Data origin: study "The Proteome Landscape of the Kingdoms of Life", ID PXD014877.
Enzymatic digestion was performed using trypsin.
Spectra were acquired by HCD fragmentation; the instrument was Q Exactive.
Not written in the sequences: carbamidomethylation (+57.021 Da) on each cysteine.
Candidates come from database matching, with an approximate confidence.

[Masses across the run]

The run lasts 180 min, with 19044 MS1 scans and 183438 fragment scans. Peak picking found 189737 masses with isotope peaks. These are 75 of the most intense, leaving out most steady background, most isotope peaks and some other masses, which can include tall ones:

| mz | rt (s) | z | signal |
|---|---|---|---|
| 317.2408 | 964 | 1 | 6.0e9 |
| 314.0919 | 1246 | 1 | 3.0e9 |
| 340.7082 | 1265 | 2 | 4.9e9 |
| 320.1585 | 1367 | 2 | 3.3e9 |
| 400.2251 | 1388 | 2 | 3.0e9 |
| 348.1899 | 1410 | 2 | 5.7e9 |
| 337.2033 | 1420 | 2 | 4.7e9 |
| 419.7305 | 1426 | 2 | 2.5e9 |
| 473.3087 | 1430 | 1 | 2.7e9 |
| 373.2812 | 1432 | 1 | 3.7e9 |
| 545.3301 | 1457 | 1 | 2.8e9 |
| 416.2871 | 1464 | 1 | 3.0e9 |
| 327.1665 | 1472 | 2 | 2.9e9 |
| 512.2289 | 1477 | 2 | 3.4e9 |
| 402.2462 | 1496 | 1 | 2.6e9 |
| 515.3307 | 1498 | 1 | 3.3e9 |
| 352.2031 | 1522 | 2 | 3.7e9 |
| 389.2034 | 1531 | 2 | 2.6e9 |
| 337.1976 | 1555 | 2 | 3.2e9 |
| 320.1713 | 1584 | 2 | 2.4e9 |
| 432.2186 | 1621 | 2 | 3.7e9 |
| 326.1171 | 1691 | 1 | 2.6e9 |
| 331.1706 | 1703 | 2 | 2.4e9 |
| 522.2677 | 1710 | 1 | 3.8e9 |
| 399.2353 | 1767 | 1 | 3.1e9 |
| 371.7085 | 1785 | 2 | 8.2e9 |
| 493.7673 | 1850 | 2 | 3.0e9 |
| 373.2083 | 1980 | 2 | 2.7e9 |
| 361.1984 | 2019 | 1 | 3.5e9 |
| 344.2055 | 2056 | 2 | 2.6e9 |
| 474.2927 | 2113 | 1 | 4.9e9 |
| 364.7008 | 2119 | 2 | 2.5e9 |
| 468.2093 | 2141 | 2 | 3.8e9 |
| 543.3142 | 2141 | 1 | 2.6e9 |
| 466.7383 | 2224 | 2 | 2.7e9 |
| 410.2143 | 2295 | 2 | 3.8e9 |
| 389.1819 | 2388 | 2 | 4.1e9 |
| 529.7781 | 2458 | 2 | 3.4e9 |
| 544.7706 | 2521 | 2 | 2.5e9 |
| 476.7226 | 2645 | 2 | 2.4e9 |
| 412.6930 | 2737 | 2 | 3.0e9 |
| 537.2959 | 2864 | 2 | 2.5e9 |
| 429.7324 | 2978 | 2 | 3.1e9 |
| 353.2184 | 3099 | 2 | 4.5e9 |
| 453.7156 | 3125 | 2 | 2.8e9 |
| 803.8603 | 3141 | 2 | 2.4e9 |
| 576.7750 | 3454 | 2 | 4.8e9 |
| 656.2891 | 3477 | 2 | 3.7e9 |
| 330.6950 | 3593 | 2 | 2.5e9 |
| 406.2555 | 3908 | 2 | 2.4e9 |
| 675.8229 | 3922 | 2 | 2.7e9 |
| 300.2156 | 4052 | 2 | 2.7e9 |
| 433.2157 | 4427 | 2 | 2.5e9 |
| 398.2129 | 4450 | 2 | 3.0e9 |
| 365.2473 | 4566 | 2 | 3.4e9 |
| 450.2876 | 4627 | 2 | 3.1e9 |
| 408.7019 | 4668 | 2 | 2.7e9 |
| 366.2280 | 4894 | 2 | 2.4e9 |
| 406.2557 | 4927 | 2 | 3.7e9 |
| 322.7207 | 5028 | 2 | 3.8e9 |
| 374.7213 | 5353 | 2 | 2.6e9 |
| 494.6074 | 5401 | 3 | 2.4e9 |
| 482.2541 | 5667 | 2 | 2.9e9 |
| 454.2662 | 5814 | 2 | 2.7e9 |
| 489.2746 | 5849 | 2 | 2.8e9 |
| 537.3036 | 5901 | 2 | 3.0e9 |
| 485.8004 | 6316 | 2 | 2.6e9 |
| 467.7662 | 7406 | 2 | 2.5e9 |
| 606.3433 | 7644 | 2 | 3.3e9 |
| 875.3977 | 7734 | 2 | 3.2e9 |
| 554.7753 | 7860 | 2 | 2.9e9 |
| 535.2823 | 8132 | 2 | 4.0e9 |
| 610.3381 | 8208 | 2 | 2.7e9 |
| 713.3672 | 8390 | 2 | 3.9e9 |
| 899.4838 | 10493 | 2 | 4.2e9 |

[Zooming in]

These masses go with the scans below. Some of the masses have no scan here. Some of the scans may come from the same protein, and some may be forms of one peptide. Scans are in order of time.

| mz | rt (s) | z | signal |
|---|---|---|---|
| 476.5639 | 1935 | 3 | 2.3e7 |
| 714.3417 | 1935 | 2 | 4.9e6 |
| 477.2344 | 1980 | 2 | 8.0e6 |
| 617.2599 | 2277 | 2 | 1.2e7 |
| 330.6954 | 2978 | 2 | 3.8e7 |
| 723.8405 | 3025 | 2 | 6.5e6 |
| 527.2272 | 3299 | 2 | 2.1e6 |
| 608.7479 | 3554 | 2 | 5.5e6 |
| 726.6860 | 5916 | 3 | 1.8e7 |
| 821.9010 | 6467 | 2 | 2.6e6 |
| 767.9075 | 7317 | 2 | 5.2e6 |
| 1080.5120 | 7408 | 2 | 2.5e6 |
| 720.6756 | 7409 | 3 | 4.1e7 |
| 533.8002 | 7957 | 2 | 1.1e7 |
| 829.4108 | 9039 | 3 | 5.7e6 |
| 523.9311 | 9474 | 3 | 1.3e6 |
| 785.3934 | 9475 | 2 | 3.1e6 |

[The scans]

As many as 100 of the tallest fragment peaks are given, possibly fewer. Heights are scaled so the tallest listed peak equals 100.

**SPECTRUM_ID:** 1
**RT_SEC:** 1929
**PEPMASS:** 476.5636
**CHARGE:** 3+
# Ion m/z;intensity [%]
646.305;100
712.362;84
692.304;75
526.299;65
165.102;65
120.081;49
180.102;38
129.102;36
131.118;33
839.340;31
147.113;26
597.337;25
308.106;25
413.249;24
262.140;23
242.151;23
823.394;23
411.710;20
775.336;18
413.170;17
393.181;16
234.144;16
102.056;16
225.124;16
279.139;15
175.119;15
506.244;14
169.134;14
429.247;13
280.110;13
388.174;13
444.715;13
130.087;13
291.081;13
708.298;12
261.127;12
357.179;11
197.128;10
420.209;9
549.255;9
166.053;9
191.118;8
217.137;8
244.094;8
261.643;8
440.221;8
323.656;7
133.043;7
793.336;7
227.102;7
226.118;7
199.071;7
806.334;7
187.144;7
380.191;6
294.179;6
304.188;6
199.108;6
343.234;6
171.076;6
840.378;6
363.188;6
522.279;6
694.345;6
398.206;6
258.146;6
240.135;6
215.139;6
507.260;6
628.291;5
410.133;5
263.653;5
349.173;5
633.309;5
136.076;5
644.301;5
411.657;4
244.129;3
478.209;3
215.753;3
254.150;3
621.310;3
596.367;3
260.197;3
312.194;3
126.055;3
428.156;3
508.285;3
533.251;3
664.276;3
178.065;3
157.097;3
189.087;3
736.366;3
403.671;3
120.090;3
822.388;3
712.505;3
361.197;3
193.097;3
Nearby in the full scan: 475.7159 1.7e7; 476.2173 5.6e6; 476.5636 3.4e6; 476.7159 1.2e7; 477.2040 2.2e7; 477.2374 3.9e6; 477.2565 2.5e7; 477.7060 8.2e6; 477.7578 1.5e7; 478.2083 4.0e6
Putative peptide: HRVELEDADSEK
Confidence in the match: 90%
From: DDB1- and CUL4-associated factor 5 (DCAF5, A0A8V0ZEA0)
Peak annotations: 102.056 [immonium E] | 129.102 [y1-H2O+] | 130.087 [y1-NH3+] | 147.113 [y1+] | 258.146 [y2-H2O+] | 261.643 [b4++] | 363.188 [y3+] | 440.221 [b7++] | 478.209 [y4+] | 522.279 [b4+] | 533.251 [b9++] | 549.255 [y5+] | 664.276 [y6+]
Apparently also in the isolation window: FCPEADSK (2+, m/z 477.21): 234.144 [y2+] | 308.106 [b2+] | 349.173 [y3+] | 420.209 [y4+] | 646.305 [y6+] | 806.334 [y7+]

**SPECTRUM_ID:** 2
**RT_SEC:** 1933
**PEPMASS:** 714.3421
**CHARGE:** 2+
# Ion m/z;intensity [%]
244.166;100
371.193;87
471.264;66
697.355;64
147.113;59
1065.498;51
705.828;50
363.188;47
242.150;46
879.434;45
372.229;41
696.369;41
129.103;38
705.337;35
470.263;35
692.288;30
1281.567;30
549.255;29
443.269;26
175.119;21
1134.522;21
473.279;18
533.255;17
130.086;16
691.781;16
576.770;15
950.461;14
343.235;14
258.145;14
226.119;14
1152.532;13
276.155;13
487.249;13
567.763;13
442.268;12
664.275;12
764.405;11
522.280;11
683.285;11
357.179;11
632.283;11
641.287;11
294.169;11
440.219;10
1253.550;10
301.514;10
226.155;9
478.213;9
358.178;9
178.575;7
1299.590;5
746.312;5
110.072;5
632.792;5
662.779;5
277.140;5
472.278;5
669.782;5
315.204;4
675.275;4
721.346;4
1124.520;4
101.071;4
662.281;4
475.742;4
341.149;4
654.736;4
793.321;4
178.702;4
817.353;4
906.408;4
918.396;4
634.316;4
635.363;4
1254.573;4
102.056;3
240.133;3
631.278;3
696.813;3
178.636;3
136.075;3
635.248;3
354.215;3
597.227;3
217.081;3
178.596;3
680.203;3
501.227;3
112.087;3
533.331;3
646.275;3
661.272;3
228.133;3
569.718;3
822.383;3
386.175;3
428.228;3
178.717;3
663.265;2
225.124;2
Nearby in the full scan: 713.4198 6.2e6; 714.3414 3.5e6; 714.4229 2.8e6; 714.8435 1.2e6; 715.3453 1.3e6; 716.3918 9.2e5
The same neutral mass as scan 1, in a different charge state and at about the same time. Recurring here: scan 1's b4+, b7++, b9++, y1+, y3+, y4+, y5+ and y6+.
Putative peptide: HRVELEDADSEK
Confidence in the match: 99%
From: DDB1- and CUL4-associated factor 5 (DCAF5, A0A8V0ZEA0)
Peak annotations: 102.056 [immonium E] | 110.072 [immonium H] | 112.087 [immonium R-NH3] | 129.103 [y1-H2O+] | 130.086 [y1-NH3+] | 147.113 [y1+] | 258.145 [y2-H2O+] | 276.155 [y2+] | 277.140 [b2-NH3+] | 294.169 [b2+] | 363.188 [y3+] | 440.219 [b7++] | 475.742 [b8++] | 478.213 [y4+] | 522.280 [b4+] | 533.255 [b9++] | 549.255 [y5+] | 567.763 [y10++] | 576.770 [b10++] | 632.283 [b11-H2O++] | 635.363 [b5+] | 641.287 [b11++] | 646.275 [y6-H2O+] | 664.275 [y6+] | 705.337 [prec-H2O++] | 705.828 [prec-NH3++] | 764.405 [b6+] | 793.321 [y7+] | 879.434 [b7+] | 906.408 [y8+] | 950.461 [b8+] | 1065.498 [b9+] | 1134.522 [y10+] | 1152.532 [b10+] | 1281.567 [b11+]

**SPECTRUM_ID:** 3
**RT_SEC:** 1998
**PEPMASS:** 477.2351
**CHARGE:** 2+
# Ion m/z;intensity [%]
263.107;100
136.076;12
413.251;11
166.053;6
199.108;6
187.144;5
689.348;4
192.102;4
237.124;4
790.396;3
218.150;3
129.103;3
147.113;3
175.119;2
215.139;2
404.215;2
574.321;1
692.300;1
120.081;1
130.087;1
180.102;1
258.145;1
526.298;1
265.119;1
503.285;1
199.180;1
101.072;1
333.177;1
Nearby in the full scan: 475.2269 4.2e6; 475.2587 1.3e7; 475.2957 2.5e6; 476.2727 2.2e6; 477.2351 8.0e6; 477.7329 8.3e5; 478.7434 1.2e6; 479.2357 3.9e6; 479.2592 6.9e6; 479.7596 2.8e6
Putative peptide: YTDAVADAK
Confidence in the match: 90%
From: SGT1 homolog, MIS12 kinetochore complex assembly cochaperone (SUGT1, A0A8V0X843)
Peak annotations: 129.103 [y1-H2O+] | 130.087 [y1-NH3+] | 136.076 [immonium Y] | 147.113 [y1+] | 218.150 [y2+] | 237.124 [a2+] | 265.119 [b2+] | 333.177 [y3+] | 404.215 [y4+] | 503.285 [y5+] | 574.321 [y6+] | 689.348 [y7+] | 790.396 [y8+]

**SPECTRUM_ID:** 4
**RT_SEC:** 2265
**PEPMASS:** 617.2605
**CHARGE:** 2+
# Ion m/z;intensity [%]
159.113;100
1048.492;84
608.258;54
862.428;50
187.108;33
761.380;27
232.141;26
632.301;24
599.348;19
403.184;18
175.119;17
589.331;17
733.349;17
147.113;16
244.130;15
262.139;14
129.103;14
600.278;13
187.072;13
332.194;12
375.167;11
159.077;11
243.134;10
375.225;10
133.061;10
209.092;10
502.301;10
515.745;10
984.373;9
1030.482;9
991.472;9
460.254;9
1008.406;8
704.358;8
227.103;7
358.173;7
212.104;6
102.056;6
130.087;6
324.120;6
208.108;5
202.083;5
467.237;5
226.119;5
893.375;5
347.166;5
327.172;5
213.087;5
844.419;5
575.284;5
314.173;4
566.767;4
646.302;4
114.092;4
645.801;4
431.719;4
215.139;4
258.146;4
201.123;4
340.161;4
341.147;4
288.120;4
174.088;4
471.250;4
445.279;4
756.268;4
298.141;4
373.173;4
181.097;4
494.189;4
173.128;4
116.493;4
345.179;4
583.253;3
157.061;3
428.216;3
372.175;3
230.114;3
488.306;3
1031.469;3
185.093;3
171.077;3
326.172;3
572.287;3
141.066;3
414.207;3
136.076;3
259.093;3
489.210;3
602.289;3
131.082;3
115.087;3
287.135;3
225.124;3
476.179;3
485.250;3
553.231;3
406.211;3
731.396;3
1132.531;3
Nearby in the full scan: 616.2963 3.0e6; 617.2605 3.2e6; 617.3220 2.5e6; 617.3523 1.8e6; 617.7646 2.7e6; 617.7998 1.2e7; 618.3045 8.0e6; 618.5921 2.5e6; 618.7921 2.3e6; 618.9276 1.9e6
Putative peptide: QPDCTGDLDGR
Confidence in the match: 99%
From: DDB1- and CUL4-associated factor 5 (DCAF5, A0A8V0ZEA0)
Peak annotations: 175.119 [y1+] | 208.108 [b2-H2O+] | 209.092 [b2-NH3+] | 226.119 [b2+] | 232.141 [y2+] | 324.120 [b3-NH3+] | 341.147 [b3+] | 347.166 [y3+] | 358.173 [y7-H2O++] | 460.254 [y4+] | 553.231 [y10++] | 575.284 [y5+] | 608.258 [prec-H2O++] | 632.301 [y6+] | 733.349 [y7+] | 756.268 [b7-H2O+] | 893.375 [y8+] | 984.373 [b9-H2O+] | 1008.406 [y9+]

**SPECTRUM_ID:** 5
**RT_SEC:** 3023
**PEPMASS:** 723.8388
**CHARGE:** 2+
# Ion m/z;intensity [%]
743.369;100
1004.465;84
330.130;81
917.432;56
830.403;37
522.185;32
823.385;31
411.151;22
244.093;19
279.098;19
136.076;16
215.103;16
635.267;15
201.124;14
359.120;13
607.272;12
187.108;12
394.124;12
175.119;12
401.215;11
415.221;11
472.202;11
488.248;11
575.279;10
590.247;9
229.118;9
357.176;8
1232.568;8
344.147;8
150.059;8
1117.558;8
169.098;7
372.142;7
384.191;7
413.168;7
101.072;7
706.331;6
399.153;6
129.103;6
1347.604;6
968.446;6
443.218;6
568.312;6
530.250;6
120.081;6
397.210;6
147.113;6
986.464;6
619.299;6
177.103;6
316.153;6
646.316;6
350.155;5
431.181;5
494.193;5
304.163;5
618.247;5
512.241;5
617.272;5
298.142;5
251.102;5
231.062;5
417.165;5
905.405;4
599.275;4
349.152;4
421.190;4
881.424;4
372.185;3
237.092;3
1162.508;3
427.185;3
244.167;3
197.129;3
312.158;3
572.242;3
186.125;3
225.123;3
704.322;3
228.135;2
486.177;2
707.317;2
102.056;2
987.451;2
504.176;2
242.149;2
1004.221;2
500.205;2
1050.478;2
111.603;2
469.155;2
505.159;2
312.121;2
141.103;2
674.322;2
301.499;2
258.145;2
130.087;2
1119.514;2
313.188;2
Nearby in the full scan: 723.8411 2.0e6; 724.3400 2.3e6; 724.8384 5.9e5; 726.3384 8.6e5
Putative peptide: VDDLSSSPASSPER
Confidence in the match: 99%
From: DDB1- and CUL4-associated factor 5 (DCAF5, A0A8V0ZEA0)
Peak annotations: 102.056 [immonium E] | 141.103 [PA-CO internal] | 169.098 [PA internal] | 175.119 [y1+] | 187.108 [a2+] | 201.124 [LS internal] | 215.103 [b2+] | 229.118 [DL internal] | 231.062 [DD internal] | 298.142 [DLS-H2O internal] | 304.163 [y2+] | 312.121 [b3-H2O+] | 316.153 [DLS internal] | 330.130 [b3+] | 344.147 [DDL internal] | 372.185 [y7++] | 384.191 [y3-NH3+] | 401.215 [y3+] | 415.221 [a4+] | 431.181 [DDLS internal] | 443.218 [b4+] | 488.248 [y4+] | 512.241 [b5-H2O+] | 530.250 [b5+] | 575.279 [y5+] | 599.275 [b6-H2O+] | 617.272 [b6+] | 646.316 [y6+] | 743.369 [y7+] | 830.403 [y8+] | 917.432 [y9+] | 986.464 [y10-H2O+] | 1004.465 [y10+] | 1117.558 [y11+] | 1232.568 [y12+] | 1347.604 [y13+]

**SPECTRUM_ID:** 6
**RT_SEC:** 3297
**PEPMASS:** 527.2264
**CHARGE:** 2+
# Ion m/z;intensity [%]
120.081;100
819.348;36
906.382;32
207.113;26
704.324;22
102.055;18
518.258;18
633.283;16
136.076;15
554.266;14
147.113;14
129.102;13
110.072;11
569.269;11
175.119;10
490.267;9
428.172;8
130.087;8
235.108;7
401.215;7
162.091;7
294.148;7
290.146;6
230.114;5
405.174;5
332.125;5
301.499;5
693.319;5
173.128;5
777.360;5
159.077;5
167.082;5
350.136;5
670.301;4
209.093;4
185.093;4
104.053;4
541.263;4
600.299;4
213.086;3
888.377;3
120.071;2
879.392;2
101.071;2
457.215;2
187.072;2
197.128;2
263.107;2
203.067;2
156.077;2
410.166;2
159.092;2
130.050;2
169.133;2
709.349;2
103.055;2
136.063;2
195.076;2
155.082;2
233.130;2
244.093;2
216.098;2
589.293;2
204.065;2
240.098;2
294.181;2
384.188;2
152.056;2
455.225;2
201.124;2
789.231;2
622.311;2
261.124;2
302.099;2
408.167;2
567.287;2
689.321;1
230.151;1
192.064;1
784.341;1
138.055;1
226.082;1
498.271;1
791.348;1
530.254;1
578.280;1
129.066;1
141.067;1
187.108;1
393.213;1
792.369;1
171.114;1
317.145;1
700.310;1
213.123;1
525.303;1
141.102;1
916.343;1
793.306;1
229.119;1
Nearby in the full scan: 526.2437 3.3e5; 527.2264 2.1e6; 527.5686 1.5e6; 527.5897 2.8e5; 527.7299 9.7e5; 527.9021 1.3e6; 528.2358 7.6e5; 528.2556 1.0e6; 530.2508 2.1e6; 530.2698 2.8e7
Putative peptide: FSDADIDRD
Confidence in the match: 99%
From: SGT1 homolog, MIS12 kinetochore complex assembly cochaperone (SUGT1, A0A8V0X843)
Peak annotations: 120.081 [immonium F] | 159.077 [DA-CO internal] | 187.072 [DA internal] | 201.124 [DI-CO internal] | 203.067 [SD internal] | 207.113 [a2+] | 229.119 [DI internal] | 235.108 [b2+] | 290.146 [y2+] | 302.099 [DAD internal] | 317.145 [y5++] | 332.125 [b3-H2O+] | 350.136 [b3+] | 405.174 [y3+] | 518.258 [y4+] | 633.283 [y5+] | 704.324 [y6+] | 819.348 [y7+] | 888.377 [y8-H2O+] | 906.382 [y8+]

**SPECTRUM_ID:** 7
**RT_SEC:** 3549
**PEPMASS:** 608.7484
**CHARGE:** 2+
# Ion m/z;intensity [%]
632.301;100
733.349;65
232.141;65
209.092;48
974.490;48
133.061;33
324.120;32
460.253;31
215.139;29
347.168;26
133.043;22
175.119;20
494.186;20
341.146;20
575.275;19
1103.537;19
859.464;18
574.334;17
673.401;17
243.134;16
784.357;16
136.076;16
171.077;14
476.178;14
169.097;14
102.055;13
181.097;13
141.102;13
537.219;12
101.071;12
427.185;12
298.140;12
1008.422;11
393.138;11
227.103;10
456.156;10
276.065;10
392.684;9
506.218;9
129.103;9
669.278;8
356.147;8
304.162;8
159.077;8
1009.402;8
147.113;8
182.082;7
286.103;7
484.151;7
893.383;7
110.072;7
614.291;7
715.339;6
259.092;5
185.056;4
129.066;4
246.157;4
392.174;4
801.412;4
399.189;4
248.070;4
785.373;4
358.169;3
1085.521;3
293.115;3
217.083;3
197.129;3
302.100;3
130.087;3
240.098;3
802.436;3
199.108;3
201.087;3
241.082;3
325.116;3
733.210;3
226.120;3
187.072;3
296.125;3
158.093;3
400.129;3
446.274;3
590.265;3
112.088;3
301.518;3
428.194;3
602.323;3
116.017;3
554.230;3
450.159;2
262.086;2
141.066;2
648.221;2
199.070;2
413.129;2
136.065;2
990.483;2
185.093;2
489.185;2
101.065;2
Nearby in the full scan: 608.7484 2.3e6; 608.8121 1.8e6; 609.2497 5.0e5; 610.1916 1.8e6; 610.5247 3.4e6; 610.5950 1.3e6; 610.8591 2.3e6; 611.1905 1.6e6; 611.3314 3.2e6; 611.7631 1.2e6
Compared with scan 4, the neutral mass is about 17.02 Da lighter. Shared peaks include scan 4's y1+, y2+, y3+, y4+, y5+, y6+, y7+ and y8+. Moved by the same mass: that scan's b2+ to 209.092, b3+ to 324.120.
Putative peptide: [Gln->pyro-Glu]-QPDCTGDLDGR
Confidence in the match: 99%
From: DDB1- and CUL4-associated factor 5 (DCAF5, A0A8V0ZEA0)
Peak annotations: 101.071 [immonium Q] | 112.088 [immonium R-NH3] | 133.043 [immonium C(cam)] | 141.066 [TG-H2O internal] | 158.093 [y1-NH3+] | 159.077 [TG internal] | 175.119 [y1+] | 181.097 [a2+] | 209.092 [b2+] | 232.141 [y2+] | 248.070 [DC-CO internal] | 262.086 [CT internal] | 276.065 [DC internal] | 296.125 [a3+] | 324.120 [b3+] | 347.168 [y3+] | 358.169 [y7-H2O++] | 456.156 [a4+] | 460.253 [y4+] | 484.151 [b4+] | 575.275 [y5+] | 614.291 [y6-H2O+] | 632.301 [y6+] | 715.339 [y7-H2O+] | 733.349 [y7+] | 893.383 [y8+]
Apparently also in the isolation window: IEDGEVQTVAR (2+, m/z 608.81): 243.134 [b2+] | 246.157 [y2+] | 446.274 [y4+] | 574.334 [y5+] | 673.401 [y6+] | 859.464 [y8+] | 974.490 [y9+] | 1103.537 [y10+]

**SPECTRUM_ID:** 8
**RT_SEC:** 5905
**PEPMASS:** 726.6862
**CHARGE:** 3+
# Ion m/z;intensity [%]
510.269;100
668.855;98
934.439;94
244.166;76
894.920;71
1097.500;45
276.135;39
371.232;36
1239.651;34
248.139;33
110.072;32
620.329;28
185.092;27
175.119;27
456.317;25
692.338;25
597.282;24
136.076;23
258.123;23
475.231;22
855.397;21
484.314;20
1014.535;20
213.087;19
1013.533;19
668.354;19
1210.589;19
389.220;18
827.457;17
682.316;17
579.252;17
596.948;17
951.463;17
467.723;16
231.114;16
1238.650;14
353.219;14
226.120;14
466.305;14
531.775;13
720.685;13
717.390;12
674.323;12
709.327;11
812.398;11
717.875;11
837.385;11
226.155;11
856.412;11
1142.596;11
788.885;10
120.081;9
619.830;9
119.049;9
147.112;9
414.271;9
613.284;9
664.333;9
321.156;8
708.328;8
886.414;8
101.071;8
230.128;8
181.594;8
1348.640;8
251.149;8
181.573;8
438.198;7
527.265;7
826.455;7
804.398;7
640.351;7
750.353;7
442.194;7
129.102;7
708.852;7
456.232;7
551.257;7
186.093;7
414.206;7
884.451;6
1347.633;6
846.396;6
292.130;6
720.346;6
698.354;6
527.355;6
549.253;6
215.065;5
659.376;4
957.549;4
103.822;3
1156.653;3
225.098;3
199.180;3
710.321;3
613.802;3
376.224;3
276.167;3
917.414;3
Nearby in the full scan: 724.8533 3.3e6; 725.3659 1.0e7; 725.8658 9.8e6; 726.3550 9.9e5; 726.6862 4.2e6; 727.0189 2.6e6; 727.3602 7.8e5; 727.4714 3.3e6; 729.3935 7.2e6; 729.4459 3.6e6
Putative peptide: QFIPDTQHLYPSSSHYTR picked at isotope +1
Confidence in the match: 98%
From: SGT1 homolog, MIS12 kinetochore complex assembly cochaperone (SUGT1, A0A8V0X843)
Peak annotations: 101.071 [a1+] | 110.072 [immonium H] | 120.081 [immonium F] | 136.076 [immonium Y] | 175.119 [y1+] | 248.139 [a2+] | 258.123 [b2-H2O+] | 276.135 [b2+] | 276.167 [y2+] | 389.220 [b3+] | 442.194 [PDTQ internal] | 467.723 [y8++] | 475.231 [b8-H2O++] | 531.775 [b9-H2O++] | 549.253 [y9++] | 579.252 [PDTQH internal] | 596.948 [y15+++] | 597.282 [y10-NH3++] | 613.802 [b10-NH3++] | 674.323 [y11++] | 692.338 [PDTQHL internal] | 720.346 [prec-H2O+++] | 720.685 [prec-NH3+++] | 750.353 [y6+] | 788.885 [y13++] | 812.398 [b7-H2O+] | 837.385 [y7+] | 846.396 [y14++] | 886.414 [y15-NH3++] | 894.920 [y15++] | 917.414 [y8-NH3+] | 934.439 [y8+] | 1097.500 [y9+] | 1210.589 [y10+] | 1347.633 [y11+] | 1348.640 [y11+ M+1]

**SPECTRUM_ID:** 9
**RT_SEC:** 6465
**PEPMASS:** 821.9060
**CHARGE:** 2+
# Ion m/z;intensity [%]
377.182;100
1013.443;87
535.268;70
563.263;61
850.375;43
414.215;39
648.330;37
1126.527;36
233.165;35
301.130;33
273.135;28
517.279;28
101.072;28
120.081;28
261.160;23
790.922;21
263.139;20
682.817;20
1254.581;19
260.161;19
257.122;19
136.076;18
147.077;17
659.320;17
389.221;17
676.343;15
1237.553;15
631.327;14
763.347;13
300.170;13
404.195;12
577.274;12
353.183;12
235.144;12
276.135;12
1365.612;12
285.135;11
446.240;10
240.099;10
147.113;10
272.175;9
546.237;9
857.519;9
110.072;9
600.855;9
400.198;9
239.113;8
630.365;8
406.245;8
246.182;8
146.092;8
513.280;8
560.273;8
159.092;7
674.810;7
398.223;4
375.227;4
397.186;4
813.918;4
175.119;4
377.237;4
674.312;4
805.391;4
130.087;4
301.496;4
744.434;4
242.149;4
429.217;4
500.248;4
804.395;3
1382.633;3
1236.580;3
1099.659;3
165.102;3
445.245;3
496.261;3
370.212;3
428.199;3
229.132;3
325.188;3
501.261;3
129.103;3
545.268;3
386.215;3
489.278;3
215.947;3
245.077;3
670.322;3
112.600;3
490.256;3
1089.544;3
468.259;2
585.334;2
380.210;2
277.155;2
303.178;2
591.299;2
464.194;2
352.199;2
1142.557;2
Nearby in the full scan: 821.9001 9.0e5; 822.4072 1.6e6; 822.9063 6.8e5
Putative peptide: LFQQIYSDGTDEVK
Confidence in the match: 90%
From: SGT1 homolog, MIS12 kinetochore complex assembly cochaperone (SUGT1, A0A8V0X843)
Peak annotations: 101.072 [immonium Q] | 120.081 [immonium F] | 129.103 [y1-H2O+] | 130.087 [y1-NH3+] | 136.076 [immonium Y] | 147.113 [y1+] | 233.165 [a2+] | 246.182 [y2+] | 261.160 [b2+] | 370.212 [QQI internal] | 375.227 [y3+] | 389.221 [b3+] | 404.195 [FQQ internal] | 490.256 [y4+] | 500.248 [b4-NH3+] | 517.279 [b4+] | 591.299 [y5+] | 630.365 [b5+] | 648.330 [y6+] | 682.817 [y12-H2O++] | 763.347 [y7+] | 850.375 [y8+] | 1013.443 [y9+] | 1126.527 [y10+] | 1236.580 [y11-H2O+] | 1237.553 [y11-NH3+] | 1254.581 [y11+] | 1365.612 [y12-NH3+] | 1382.633 [y12+]

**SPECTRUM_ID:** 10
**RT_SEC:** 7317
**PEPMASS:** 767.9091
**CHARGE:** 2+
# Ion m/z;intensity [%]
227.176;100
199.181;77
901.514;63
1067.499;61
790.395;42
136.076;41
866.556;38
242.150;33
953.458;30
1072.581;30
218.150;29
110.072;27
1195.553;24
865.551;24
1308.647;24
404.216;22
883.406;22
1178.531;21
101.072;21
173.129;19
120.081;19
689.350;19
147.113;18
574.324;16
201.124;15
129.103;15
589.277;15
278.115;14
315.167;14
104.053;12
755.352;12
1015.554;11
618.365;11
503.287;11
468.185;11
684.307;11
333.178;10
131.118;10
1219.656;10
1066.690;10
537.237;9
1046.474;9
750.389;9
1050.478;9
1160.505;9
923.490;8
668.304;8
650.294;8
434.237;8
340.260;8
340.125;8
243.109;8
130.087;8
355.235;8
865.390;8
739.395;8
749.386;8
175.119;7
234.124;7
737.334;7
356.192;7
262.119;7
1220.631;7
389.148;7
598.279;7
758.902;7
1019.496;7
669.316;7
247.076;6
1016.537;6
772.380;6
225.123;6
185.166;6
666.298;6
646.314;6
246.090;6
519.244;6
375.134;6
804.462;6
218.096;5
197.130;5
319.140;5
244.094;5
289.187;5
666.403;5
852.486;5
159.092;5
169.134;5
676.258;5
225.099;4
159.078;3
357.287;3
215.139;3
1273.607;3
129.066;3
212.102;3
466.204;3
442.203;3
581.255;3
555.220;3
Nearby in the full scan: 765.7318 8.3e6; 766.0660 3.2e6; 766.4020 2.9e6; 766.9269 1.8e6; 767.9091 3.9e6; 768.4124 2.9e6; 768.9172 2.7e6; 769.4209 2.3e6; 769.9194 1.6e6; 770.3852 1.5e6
Compared with scan 3, the neutral mass is about 581.35 Da heavier. The peaks in common include scan 3's y1+, y2+, y3+, y4+, y5+, y6+, y7+ and y8+.
Putative peptide: ILLQNYTDAVADAK
Confidence in the match: 99%
From: SGT1 homolog, MIS12 kinetochore complex assembly cochaperone (SUGT1, A0A8V0X843)
Peak annotations: 101.072 [immonium Q] | 129.103 [y1-H2O+] | 130.087 [y1-NH3+] | 136.076 [immonium Y] | 147.113 [y1+] | 199.181 [a2+] | 201.124 [y2-NH3+] | 218.150 [y2+] | 227.176 [b2+] | 242.150 [LQ internal] | 243.109 [QN internal] | 278.115 [NY internal] | 315.167 [y3-H2O+] | 333.178 [y3+] | 340.260 [b3+] | 355.235 [LLQ internal] | 356.192 [LQN internal] | 404.216 [y4+] | 503.287 [y5+] | 574.324 [y6+] | 589.277 [y11-H2O++] | 598.279 [y11++] | 646.314 [y12-NH3++] | 689.350 [y7+] | 758.902 [prec-H2O++] | 772.380 [y8-H2O+] | 790.395 [y8+] | 953.458 [y9+] | 1050.478 [y10-NH3+] | 1067.499 [y10+] | 1178.531 [y11-NH3+] | 1195.553 [y11+] | 1308.647 [y12+]

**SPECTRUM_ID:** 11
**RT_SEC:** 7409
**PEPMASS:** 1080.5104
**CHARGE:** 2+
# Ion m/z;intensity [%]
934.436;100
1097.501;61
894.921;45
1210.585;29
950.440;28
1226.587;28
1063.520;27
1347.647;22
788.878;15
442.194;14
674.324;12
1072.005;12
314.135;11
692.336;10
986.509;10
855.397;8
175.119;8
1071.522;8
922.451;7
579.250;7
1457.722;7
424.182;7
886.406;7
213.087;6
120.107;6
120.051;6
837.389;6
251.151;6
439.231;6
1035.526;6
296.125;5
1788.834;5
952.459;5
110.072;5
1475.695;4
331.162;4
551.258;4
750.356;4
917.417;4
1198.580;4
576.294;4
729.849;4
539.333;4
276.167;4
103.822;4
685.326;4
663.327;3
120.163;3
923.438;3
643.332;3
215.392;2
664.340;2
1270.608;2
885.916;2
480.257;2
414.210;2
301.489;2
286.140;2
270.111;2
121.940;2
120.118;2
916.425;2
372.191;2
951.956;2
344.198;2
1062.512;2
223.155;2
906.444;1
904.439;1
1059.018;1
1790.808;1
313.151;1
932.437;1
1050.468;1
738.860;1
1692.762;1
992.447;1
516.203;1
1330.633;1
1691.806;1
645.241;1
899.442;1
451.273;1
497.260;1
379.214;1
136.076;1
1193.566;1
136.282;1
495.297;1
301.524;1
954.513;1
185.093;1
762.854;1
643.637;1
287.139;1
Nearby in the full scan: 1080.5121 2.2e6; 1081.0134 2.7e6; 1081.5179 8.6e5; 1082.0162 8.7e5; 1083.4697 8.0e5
Putative peptide: [Gln->pyro-Glu]-QFIPDTQHLYPSSSHYTR
Confidence in the match: 99%
From: SGT1 homolog, MIS12 kinetochore complex assembly cochaperone (SUGT1, A0A8V0X843)
Peak annotations: 110.072 [immonium H] | 136.076 [immonium Y] | 175.119 [y1+] | 185.093 [PS internal] | 213.087 [PD internal] | 223.155 [HL-CO internal] | 251.151 [HL internal] | 276.167 [y2+] | 296.125 [PDT-H2O internal] | 314.135 [PDT internal] | 344.198 [a3+] | 372.191 [b3+] | 439.231 [y3+] | 442.194 [PDTQ internal] | 480.257 [TQHL internal] | 576.294 [y4+] | 579.250 [PDTQH internal] | 663.327 [y5+] | 674.324 [y11++] | 685.326 [b6+] | 692.336 [PDTQHL internal] | 729.849 [y12-NH3++] | 750.356 [y6+] | 788.878 [y13++] | 837.389 [y7+] | 885.916 [y15-H2O++] | 886.406 [y15-NH3++] | 894.921 [y15++] | 916.425 [y8-H2O+] | 917.417 [y8-NH3+] | 932.437 [b8-H2O+] | 934.436 [y8+] | 950.440 [b8+] | 1035.526 [a9+] | 1063.520 [b9+] | 1071.522 [prec-H2O++] | 1072.005 [prec-NH3++] | 1097.501 [y9+] | 1193.566 [y10-NH3+] | 1210.585 [y10+] | 1226.587 [b10+] | 1330.633 [y11-NH3+] | 1347.647 [y11+] | 1475.695 [y12+] | 1691.806 [y14+] | 1788.834 [y15+]

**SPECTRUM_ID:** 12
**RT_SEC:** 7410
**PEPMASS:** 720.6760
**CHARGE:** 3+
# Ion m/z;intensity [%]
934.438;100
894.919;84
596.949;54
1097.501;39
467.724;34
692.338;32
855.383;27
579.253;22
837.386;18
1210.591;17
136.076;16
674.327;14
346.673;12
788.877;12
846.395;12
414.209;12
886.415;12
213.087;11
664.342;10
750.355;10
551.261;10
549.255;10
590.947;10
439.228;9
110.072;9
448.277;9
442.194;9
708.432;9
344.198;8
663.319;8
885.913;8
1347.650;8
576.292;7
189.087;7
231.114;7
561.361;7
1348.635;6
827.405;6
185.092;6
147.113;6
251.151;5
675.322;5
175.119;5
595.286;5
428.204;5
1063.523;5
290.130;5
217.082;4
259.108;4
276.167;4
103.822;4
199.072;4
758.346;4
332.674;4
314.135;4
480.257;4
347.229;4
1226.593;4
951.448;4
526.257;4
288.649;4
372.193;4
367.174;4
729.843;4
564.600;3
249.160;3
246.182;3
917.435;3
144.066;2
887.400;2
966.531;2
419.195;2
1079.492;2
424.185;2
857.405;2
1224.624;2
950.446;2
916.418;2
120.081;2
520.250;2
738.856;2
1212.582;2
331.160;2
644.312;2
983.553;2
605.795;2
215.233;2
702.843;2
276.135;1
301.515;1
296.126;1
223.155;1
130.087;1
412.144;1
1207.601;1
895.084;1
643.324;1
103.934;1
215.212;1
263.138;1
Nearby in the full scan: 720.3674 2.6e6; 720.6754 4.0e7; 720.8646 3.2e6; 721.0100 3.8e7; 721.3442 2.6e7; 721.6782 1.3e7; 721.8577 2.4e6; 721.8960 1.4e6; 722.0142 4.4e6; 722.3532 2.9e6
Same neutral mass as scan 11, in a different charge state and at about the same time. Shared peaks include scan 11's y7+, y8+, y9+, y10+, y11+, y11++, y13++ and y15++.
Putative peptide: [Gln->pyro-Glu]-QFIPDTQHLYPSSSHYTR
Confidence in the match: 99%
From: SGT1 homolog, MIS12 kinetochore complex assembly cochaperone (SUGT1, A0A8V0X843)
Peak annotations: 110.072 [immonium H] | 120.081 [immonium F] | 136.076 [immonium Y] | 175.119 [y1+] | 185.092 [PS internal] | 189.087 [DT-CO internal] | 199.072 [DT-H2O internal] | 213.087 [PD internal] | 217.082 [DT internal] | 223.155 [HL-CO internal] | 231.114 [a2+] | 251.151 [HL internal] | 259.108 [b2+] | 276.167 [y2+] | 288.649 [y4++] | 296.126 [PDT-H2O internal] | 314.135 [PDT internal] | 344.198 [a3+] | 367.174 [TQH internal] | 372.193 [b3+] | 419.195 [y7++] | 439.228 [y3+] | 442.194 [PDTQ internal] | 467.724 [y8++] | 480.257 [TQHL internal] | 549.255 [y9++] | 576.292 [y4+] | 579.253 [PDTQH internal] | 596.949 [y15+++] | 605.795 [y10++] | 663.319 [y5+] | 674.327 [y11++] | 692.338 [PDTQHL internal] | 729.843 [y12-NH3++] | 750.355 [y6+] | 788.877 [y13++] | 837.386 [y7+] | 846.395 [y14++] | 885.913 [y15-H2O++] | 886.415 [y15-NH3++] | 894.919 [y15++] | 916.418 [y8-H2O+] | 934.438 [y8+] | 950.446 [b8+] | 1063.523 [b9+] | 1079.492 [y9-H2O+] | 1097.501 [y9+] | 1210.591 [y10+] | 1226.593 [b10+] | 1347.650 [y11+]

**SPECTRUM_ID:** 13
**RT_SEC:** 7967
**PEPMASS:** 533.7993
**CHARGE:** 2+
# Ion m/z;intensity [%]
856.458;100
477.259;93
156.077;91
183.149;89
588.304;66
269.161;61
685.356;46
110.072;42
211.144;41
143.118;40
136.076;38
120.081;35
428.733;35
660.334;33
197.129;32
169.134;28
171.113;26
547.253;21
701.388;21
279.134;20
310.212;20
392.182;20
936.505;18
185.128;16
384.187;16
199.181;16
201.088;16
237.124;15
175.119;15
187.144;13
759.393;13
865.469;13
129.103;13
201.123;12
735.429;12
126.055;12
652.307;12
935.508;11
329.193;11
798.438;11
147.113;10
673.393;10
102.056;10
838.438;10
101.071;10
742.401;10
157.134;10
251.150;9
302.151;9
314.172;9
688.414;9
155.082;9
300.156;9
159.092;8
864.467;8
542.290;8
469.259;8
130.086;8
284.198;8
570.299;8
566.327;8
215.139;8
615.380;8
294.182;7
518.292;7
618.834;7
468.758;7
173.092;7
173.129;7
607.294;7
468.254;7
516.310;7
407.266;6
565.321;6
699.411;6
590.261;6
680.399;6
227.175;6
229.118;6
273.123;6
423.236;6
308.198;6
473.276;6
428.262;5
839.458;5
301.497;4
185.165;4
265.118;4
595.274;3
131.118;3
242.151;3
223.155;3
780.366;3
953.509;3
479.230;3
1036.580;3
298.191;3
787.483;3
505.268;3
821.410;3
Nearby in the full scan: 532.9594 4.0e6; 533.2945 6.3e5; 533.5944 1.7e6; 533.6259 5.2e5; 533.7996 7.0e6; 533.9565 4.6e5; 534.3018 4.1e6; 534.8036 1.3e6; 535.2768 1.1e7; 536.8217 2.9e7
Putative peptide: LPPVLYDIH
Confidence in the match: 99%
From: DDB1- and CUL4-associated factor 5 (DCAF5, A0A8V0ZEA0)
Peak annotations: 110.072 [immonium H] | 136.076 [immonium Y] | 156.077 [y1+] | 169.134 [PV-CO internal] | 183.149 [a2+] | 197.129 [PV internal] | 201.123 [DI-CO internal] | 211.144 [b2+] | 229.118 [DI internal] | 251.150 [y2-H2O+] | 269.161 [y2+] | 294.182 [PPV internal] | 308.198 [b3+] | 310.212 [PVL internal] | 384.187 [y3+] | 392.182 [LYD internal] | 407.266 [b4+] | 428.733 [y7++] | 468.254 [y8-H2O++] | 468.758 [y8-H2O++ M+1] | 469.259 [y8-H2O++ M+2] | 473.276 [PVLY internal] | 477.259 [y8++] | 505.268 [LYDI internal] | 547.253 [y4+] | 588.304 [PVLYD internal] | 660.334 [y5+] | 685.356 [PPVLYD internal] | 701.388 [PVLYDI internal] | 798.438 [b7+] | 838.438 [y7-H2O+] | 856.458 [y7+] | 935.508 [y8-H2O+] | 953.509 [y8+]

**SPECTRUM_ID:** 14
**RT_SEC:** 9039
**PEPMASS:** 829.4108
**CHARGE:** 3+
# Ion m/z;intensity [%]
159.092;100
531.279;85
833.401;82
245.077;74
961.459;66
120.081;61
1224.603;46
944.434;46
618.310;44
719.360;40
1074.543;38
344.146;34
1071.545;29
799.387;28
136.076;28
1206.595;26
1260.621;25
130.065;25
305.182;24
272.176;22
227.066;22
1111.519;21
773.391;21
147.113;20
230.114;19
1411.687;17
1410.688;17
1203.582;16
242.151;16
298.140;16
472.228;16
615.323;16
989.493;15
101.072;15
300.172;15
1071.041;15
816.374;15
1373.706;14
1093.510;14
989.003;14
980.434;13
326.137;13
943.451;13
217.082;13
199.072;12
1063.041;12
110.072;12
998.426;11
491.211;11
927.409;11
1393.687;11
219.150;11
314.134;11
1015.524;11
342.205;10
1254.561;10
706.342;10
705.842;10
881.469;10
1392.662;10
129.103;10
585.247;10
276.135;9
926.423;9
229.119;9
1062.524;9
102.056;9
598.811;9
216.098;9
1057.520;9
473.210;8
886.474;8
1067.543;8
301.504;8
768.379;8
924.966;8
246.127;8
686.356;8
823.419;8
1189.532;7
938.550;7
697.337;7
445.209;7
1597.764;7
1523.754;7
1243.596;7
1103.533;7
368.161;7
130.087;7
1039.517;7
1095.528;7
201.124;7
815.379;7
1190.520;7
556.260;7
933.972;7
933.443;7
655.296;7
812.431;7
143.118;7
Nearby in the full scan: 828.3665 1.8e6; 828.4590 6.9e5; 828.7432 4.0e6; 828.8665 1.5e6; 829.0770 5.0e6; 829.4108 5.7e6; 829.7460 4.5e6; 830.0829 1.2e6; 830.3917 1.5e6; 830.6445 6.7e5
Putative peptide: EDVFQQNHLLWLQNTSPESAK picked at isotope +2
Confidence in the match: 99%
From: Putative homeodomain transcription factor 1 (PHTF1, E1BZ77)
Peak annotations: 101.072 [immonium Q] | 102.056 [a1+] | 110.072 [immonium H] | 120.081 [immonium F] | 129.103 [y1-H2O+] | 130.087 [y1-NH3+] | 147.113 [y1+] | 159.092 [immonium W] | 201.124 [y2-NH3+] | 216.098 [NT internal] | 217.082 [a2+] | 227.066 [b2-H2O+] | 242.151 [LQ internal] | 245.077 [b2+] | 272.176 [LW-CO internal] | 276.135 [FQ internal] | 300.172 [LW internal] | 305.182 [y3+] | 314.134 [SPE internal] | 326.137 [b3-H2O+] | 344.146 [b3+] | 472.228 [y9-H2O++] | 491.211 [b4+] | 531.279 [y5+] | 556.260 [b9++] | 618.310 [y6+] | 697.337 [b11-NH3++] | 705.842 [b11++] | 706.342 [b11++ M+1] | 719.360 [y7+] | 812.431 [y14++] | 816.374 [y8-NH3+] | 833.401 [y8+] | 924.966 [b15-H2O++] | 943.451 [y9-H2O+] | 944.434 [y9-NH3+] | 961.459 [y9+] | 980.434 [b8-H2O+] | 989.003 [y17-NH3++] | 998.426 [b8+] | 1057.520 [y10-NH3+] | 1062.524 [y18-NH3++] | 1071.041 [y18++] | 1071.545 [y18++ M+1] | 1074.543 [y10+] | 1093.510 [b9-H2O+] | 1111.519 [b9+] | 1206.595 [b10-H2O+] | 1224.603 [b10+] | 1243.596 [y11-NH3+] | 1260.621 [y11+] | 1373.706 [y12+] | 1392.662 [b11-H2O+] | 1410.688 [b11+] | 1411.687 [b11+ M+1] | 1523.754 [b12+]

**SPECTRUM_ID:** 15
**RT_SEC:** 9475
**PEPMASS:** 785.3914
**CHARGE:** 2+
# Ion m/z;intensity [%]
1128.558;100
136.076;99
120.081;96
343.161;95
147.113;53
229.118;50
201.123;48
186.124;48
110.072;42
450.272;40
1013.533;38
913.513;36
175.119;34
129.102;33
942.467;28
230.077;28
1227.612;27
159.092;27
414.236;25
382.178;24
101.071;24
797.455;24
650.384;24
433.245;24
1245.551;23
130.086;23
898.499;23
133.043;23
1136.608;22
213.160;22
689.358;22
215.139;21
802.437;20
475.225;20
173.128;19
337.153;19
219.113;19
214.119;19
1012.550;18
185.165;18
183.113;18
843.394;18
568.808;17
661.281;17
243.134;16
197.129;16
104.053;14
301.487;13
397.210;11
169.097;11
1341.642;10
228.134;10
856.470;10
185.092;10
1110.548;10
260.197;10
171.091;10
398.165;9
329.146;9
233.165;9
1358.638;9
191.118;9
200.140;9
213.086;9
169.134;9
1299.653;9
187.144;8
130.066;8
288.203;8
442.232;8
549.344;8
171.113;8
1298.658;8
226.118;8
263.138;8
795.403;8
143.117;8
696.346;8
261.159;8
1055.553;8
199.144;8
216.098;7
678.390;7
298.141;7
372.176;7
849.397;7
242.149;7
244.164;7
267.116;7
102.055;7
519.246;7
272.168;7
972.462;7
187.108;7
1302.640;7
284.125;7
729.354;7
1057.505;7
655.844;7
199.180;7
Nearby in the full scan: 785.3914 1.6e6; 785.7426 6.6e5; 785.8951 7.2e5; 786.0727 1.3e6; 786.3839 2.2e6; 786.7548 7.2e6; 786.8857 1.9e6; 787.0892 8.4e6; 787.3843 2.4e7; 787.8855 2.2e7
Putative peptide: LDNVDDTFTVW[Trp->Kynurenin]IK
Confidence in the match: 90%
From: SGT1 homolog, MIS12 kinetochore complex assembly cochaperone (SUGT1, A0A8V0X843)
Peak annotations: 120.081 [immonium F] | 129.102 [y1-H2O+] | 130.086 [y1-NH3+] | 147.113 [y1+] | 159.092 [immonium W] | 201.123 [a2+] | 229.118 [b2+] | 260.197 [y2+] | 329.146 [DNV internal] | 343.161 [b3+] | 414.236 [a4+] | 433.245 [y3-NH3+] | 442.232 [b4+] | 450.272 [y3+] | 549.344 [y4+] | 650.384 [y5+] | 797.455 [y6+] | 898.499 [y7+] | 1013.533 [y8+] | 1110.548 [y9-H2O+] | 1128.558 [y9+] | 1227.612 [y10+]

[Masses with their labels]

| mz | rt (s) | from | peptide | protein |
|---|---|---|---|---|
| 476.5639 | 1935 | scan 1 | HRVELEDADSEK | DCAF5 |
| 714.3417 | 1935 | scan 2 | HRVELEDADSEK | DCAF5 |
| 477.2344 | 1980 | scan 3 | YTDAVADAK | SUGT1 |
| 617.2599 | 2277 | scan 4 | QPDCTGDLDGR | DCAF5 |
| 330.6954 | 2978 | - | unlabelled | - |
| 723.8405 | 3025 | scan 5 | VDDLSSSPASSPER | DCAF5 |
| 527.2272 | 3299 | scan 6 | FSDADIDRD | SUGT1 |
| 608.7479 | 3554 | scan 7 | [Gln->pyro-Glu]-QPDCTGDLDGR | DCAF5 |
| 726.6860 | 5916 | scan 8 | QFIPDTQHLYPSSSHYTR picked at isotope +1 | SUGT1 |
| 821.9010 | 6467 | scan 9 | LFQQIYSDGTDEVK | SUGT1 |
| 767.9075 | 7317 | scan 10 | ILLQNYTDAVADAK | SUGT1 |
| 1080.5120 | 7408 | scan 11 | [Gln->pyro-Glu]-QFIPDTQHLYPSSSHYTR | SUGT1 |
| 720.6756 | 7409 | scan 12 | [Gln->pyro-Glu]-QFIPDTQHLYPSSSHYTR | SUGT1 |
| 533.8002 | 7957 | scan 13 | LPPVLYDIH | DCAF5 |
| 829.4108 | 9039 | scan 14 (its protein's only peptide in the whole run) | EDVFQQNHLLWLQNTSPESAK picked at isotope +2 | PHTF1 (rests on one peptide) |
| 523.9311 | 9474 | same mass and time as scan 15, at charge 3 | LDNVDDTFTVW[Trp->Kynurenin]IK | SUGT1 |
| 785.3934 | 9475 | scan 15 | LDNVDDTFTVW[Trp->Kynurenin]IK | SUGT1 |

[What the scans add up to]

- Scans 1, 2, 4, 5, 7 and 13: 4 peptides of DDB1- and CUL4-associated factor 5 (DCAF5, A0A8V0ZEA0). These scans cover residues 192-200, 302-312, 552-565 and 877-888 of its 897 residues.
- Scans 3, 6, 8, 9, 10, 11, 12 and 15: 6 peptides of SGT1 homolog, MIS12 kinetochore complex assembly cochaperone (SUGT1, A0A8V0X843). These scans cover residues 11-19, 49-62, 101-113, 230-247 and 274-287 of its 332 residues.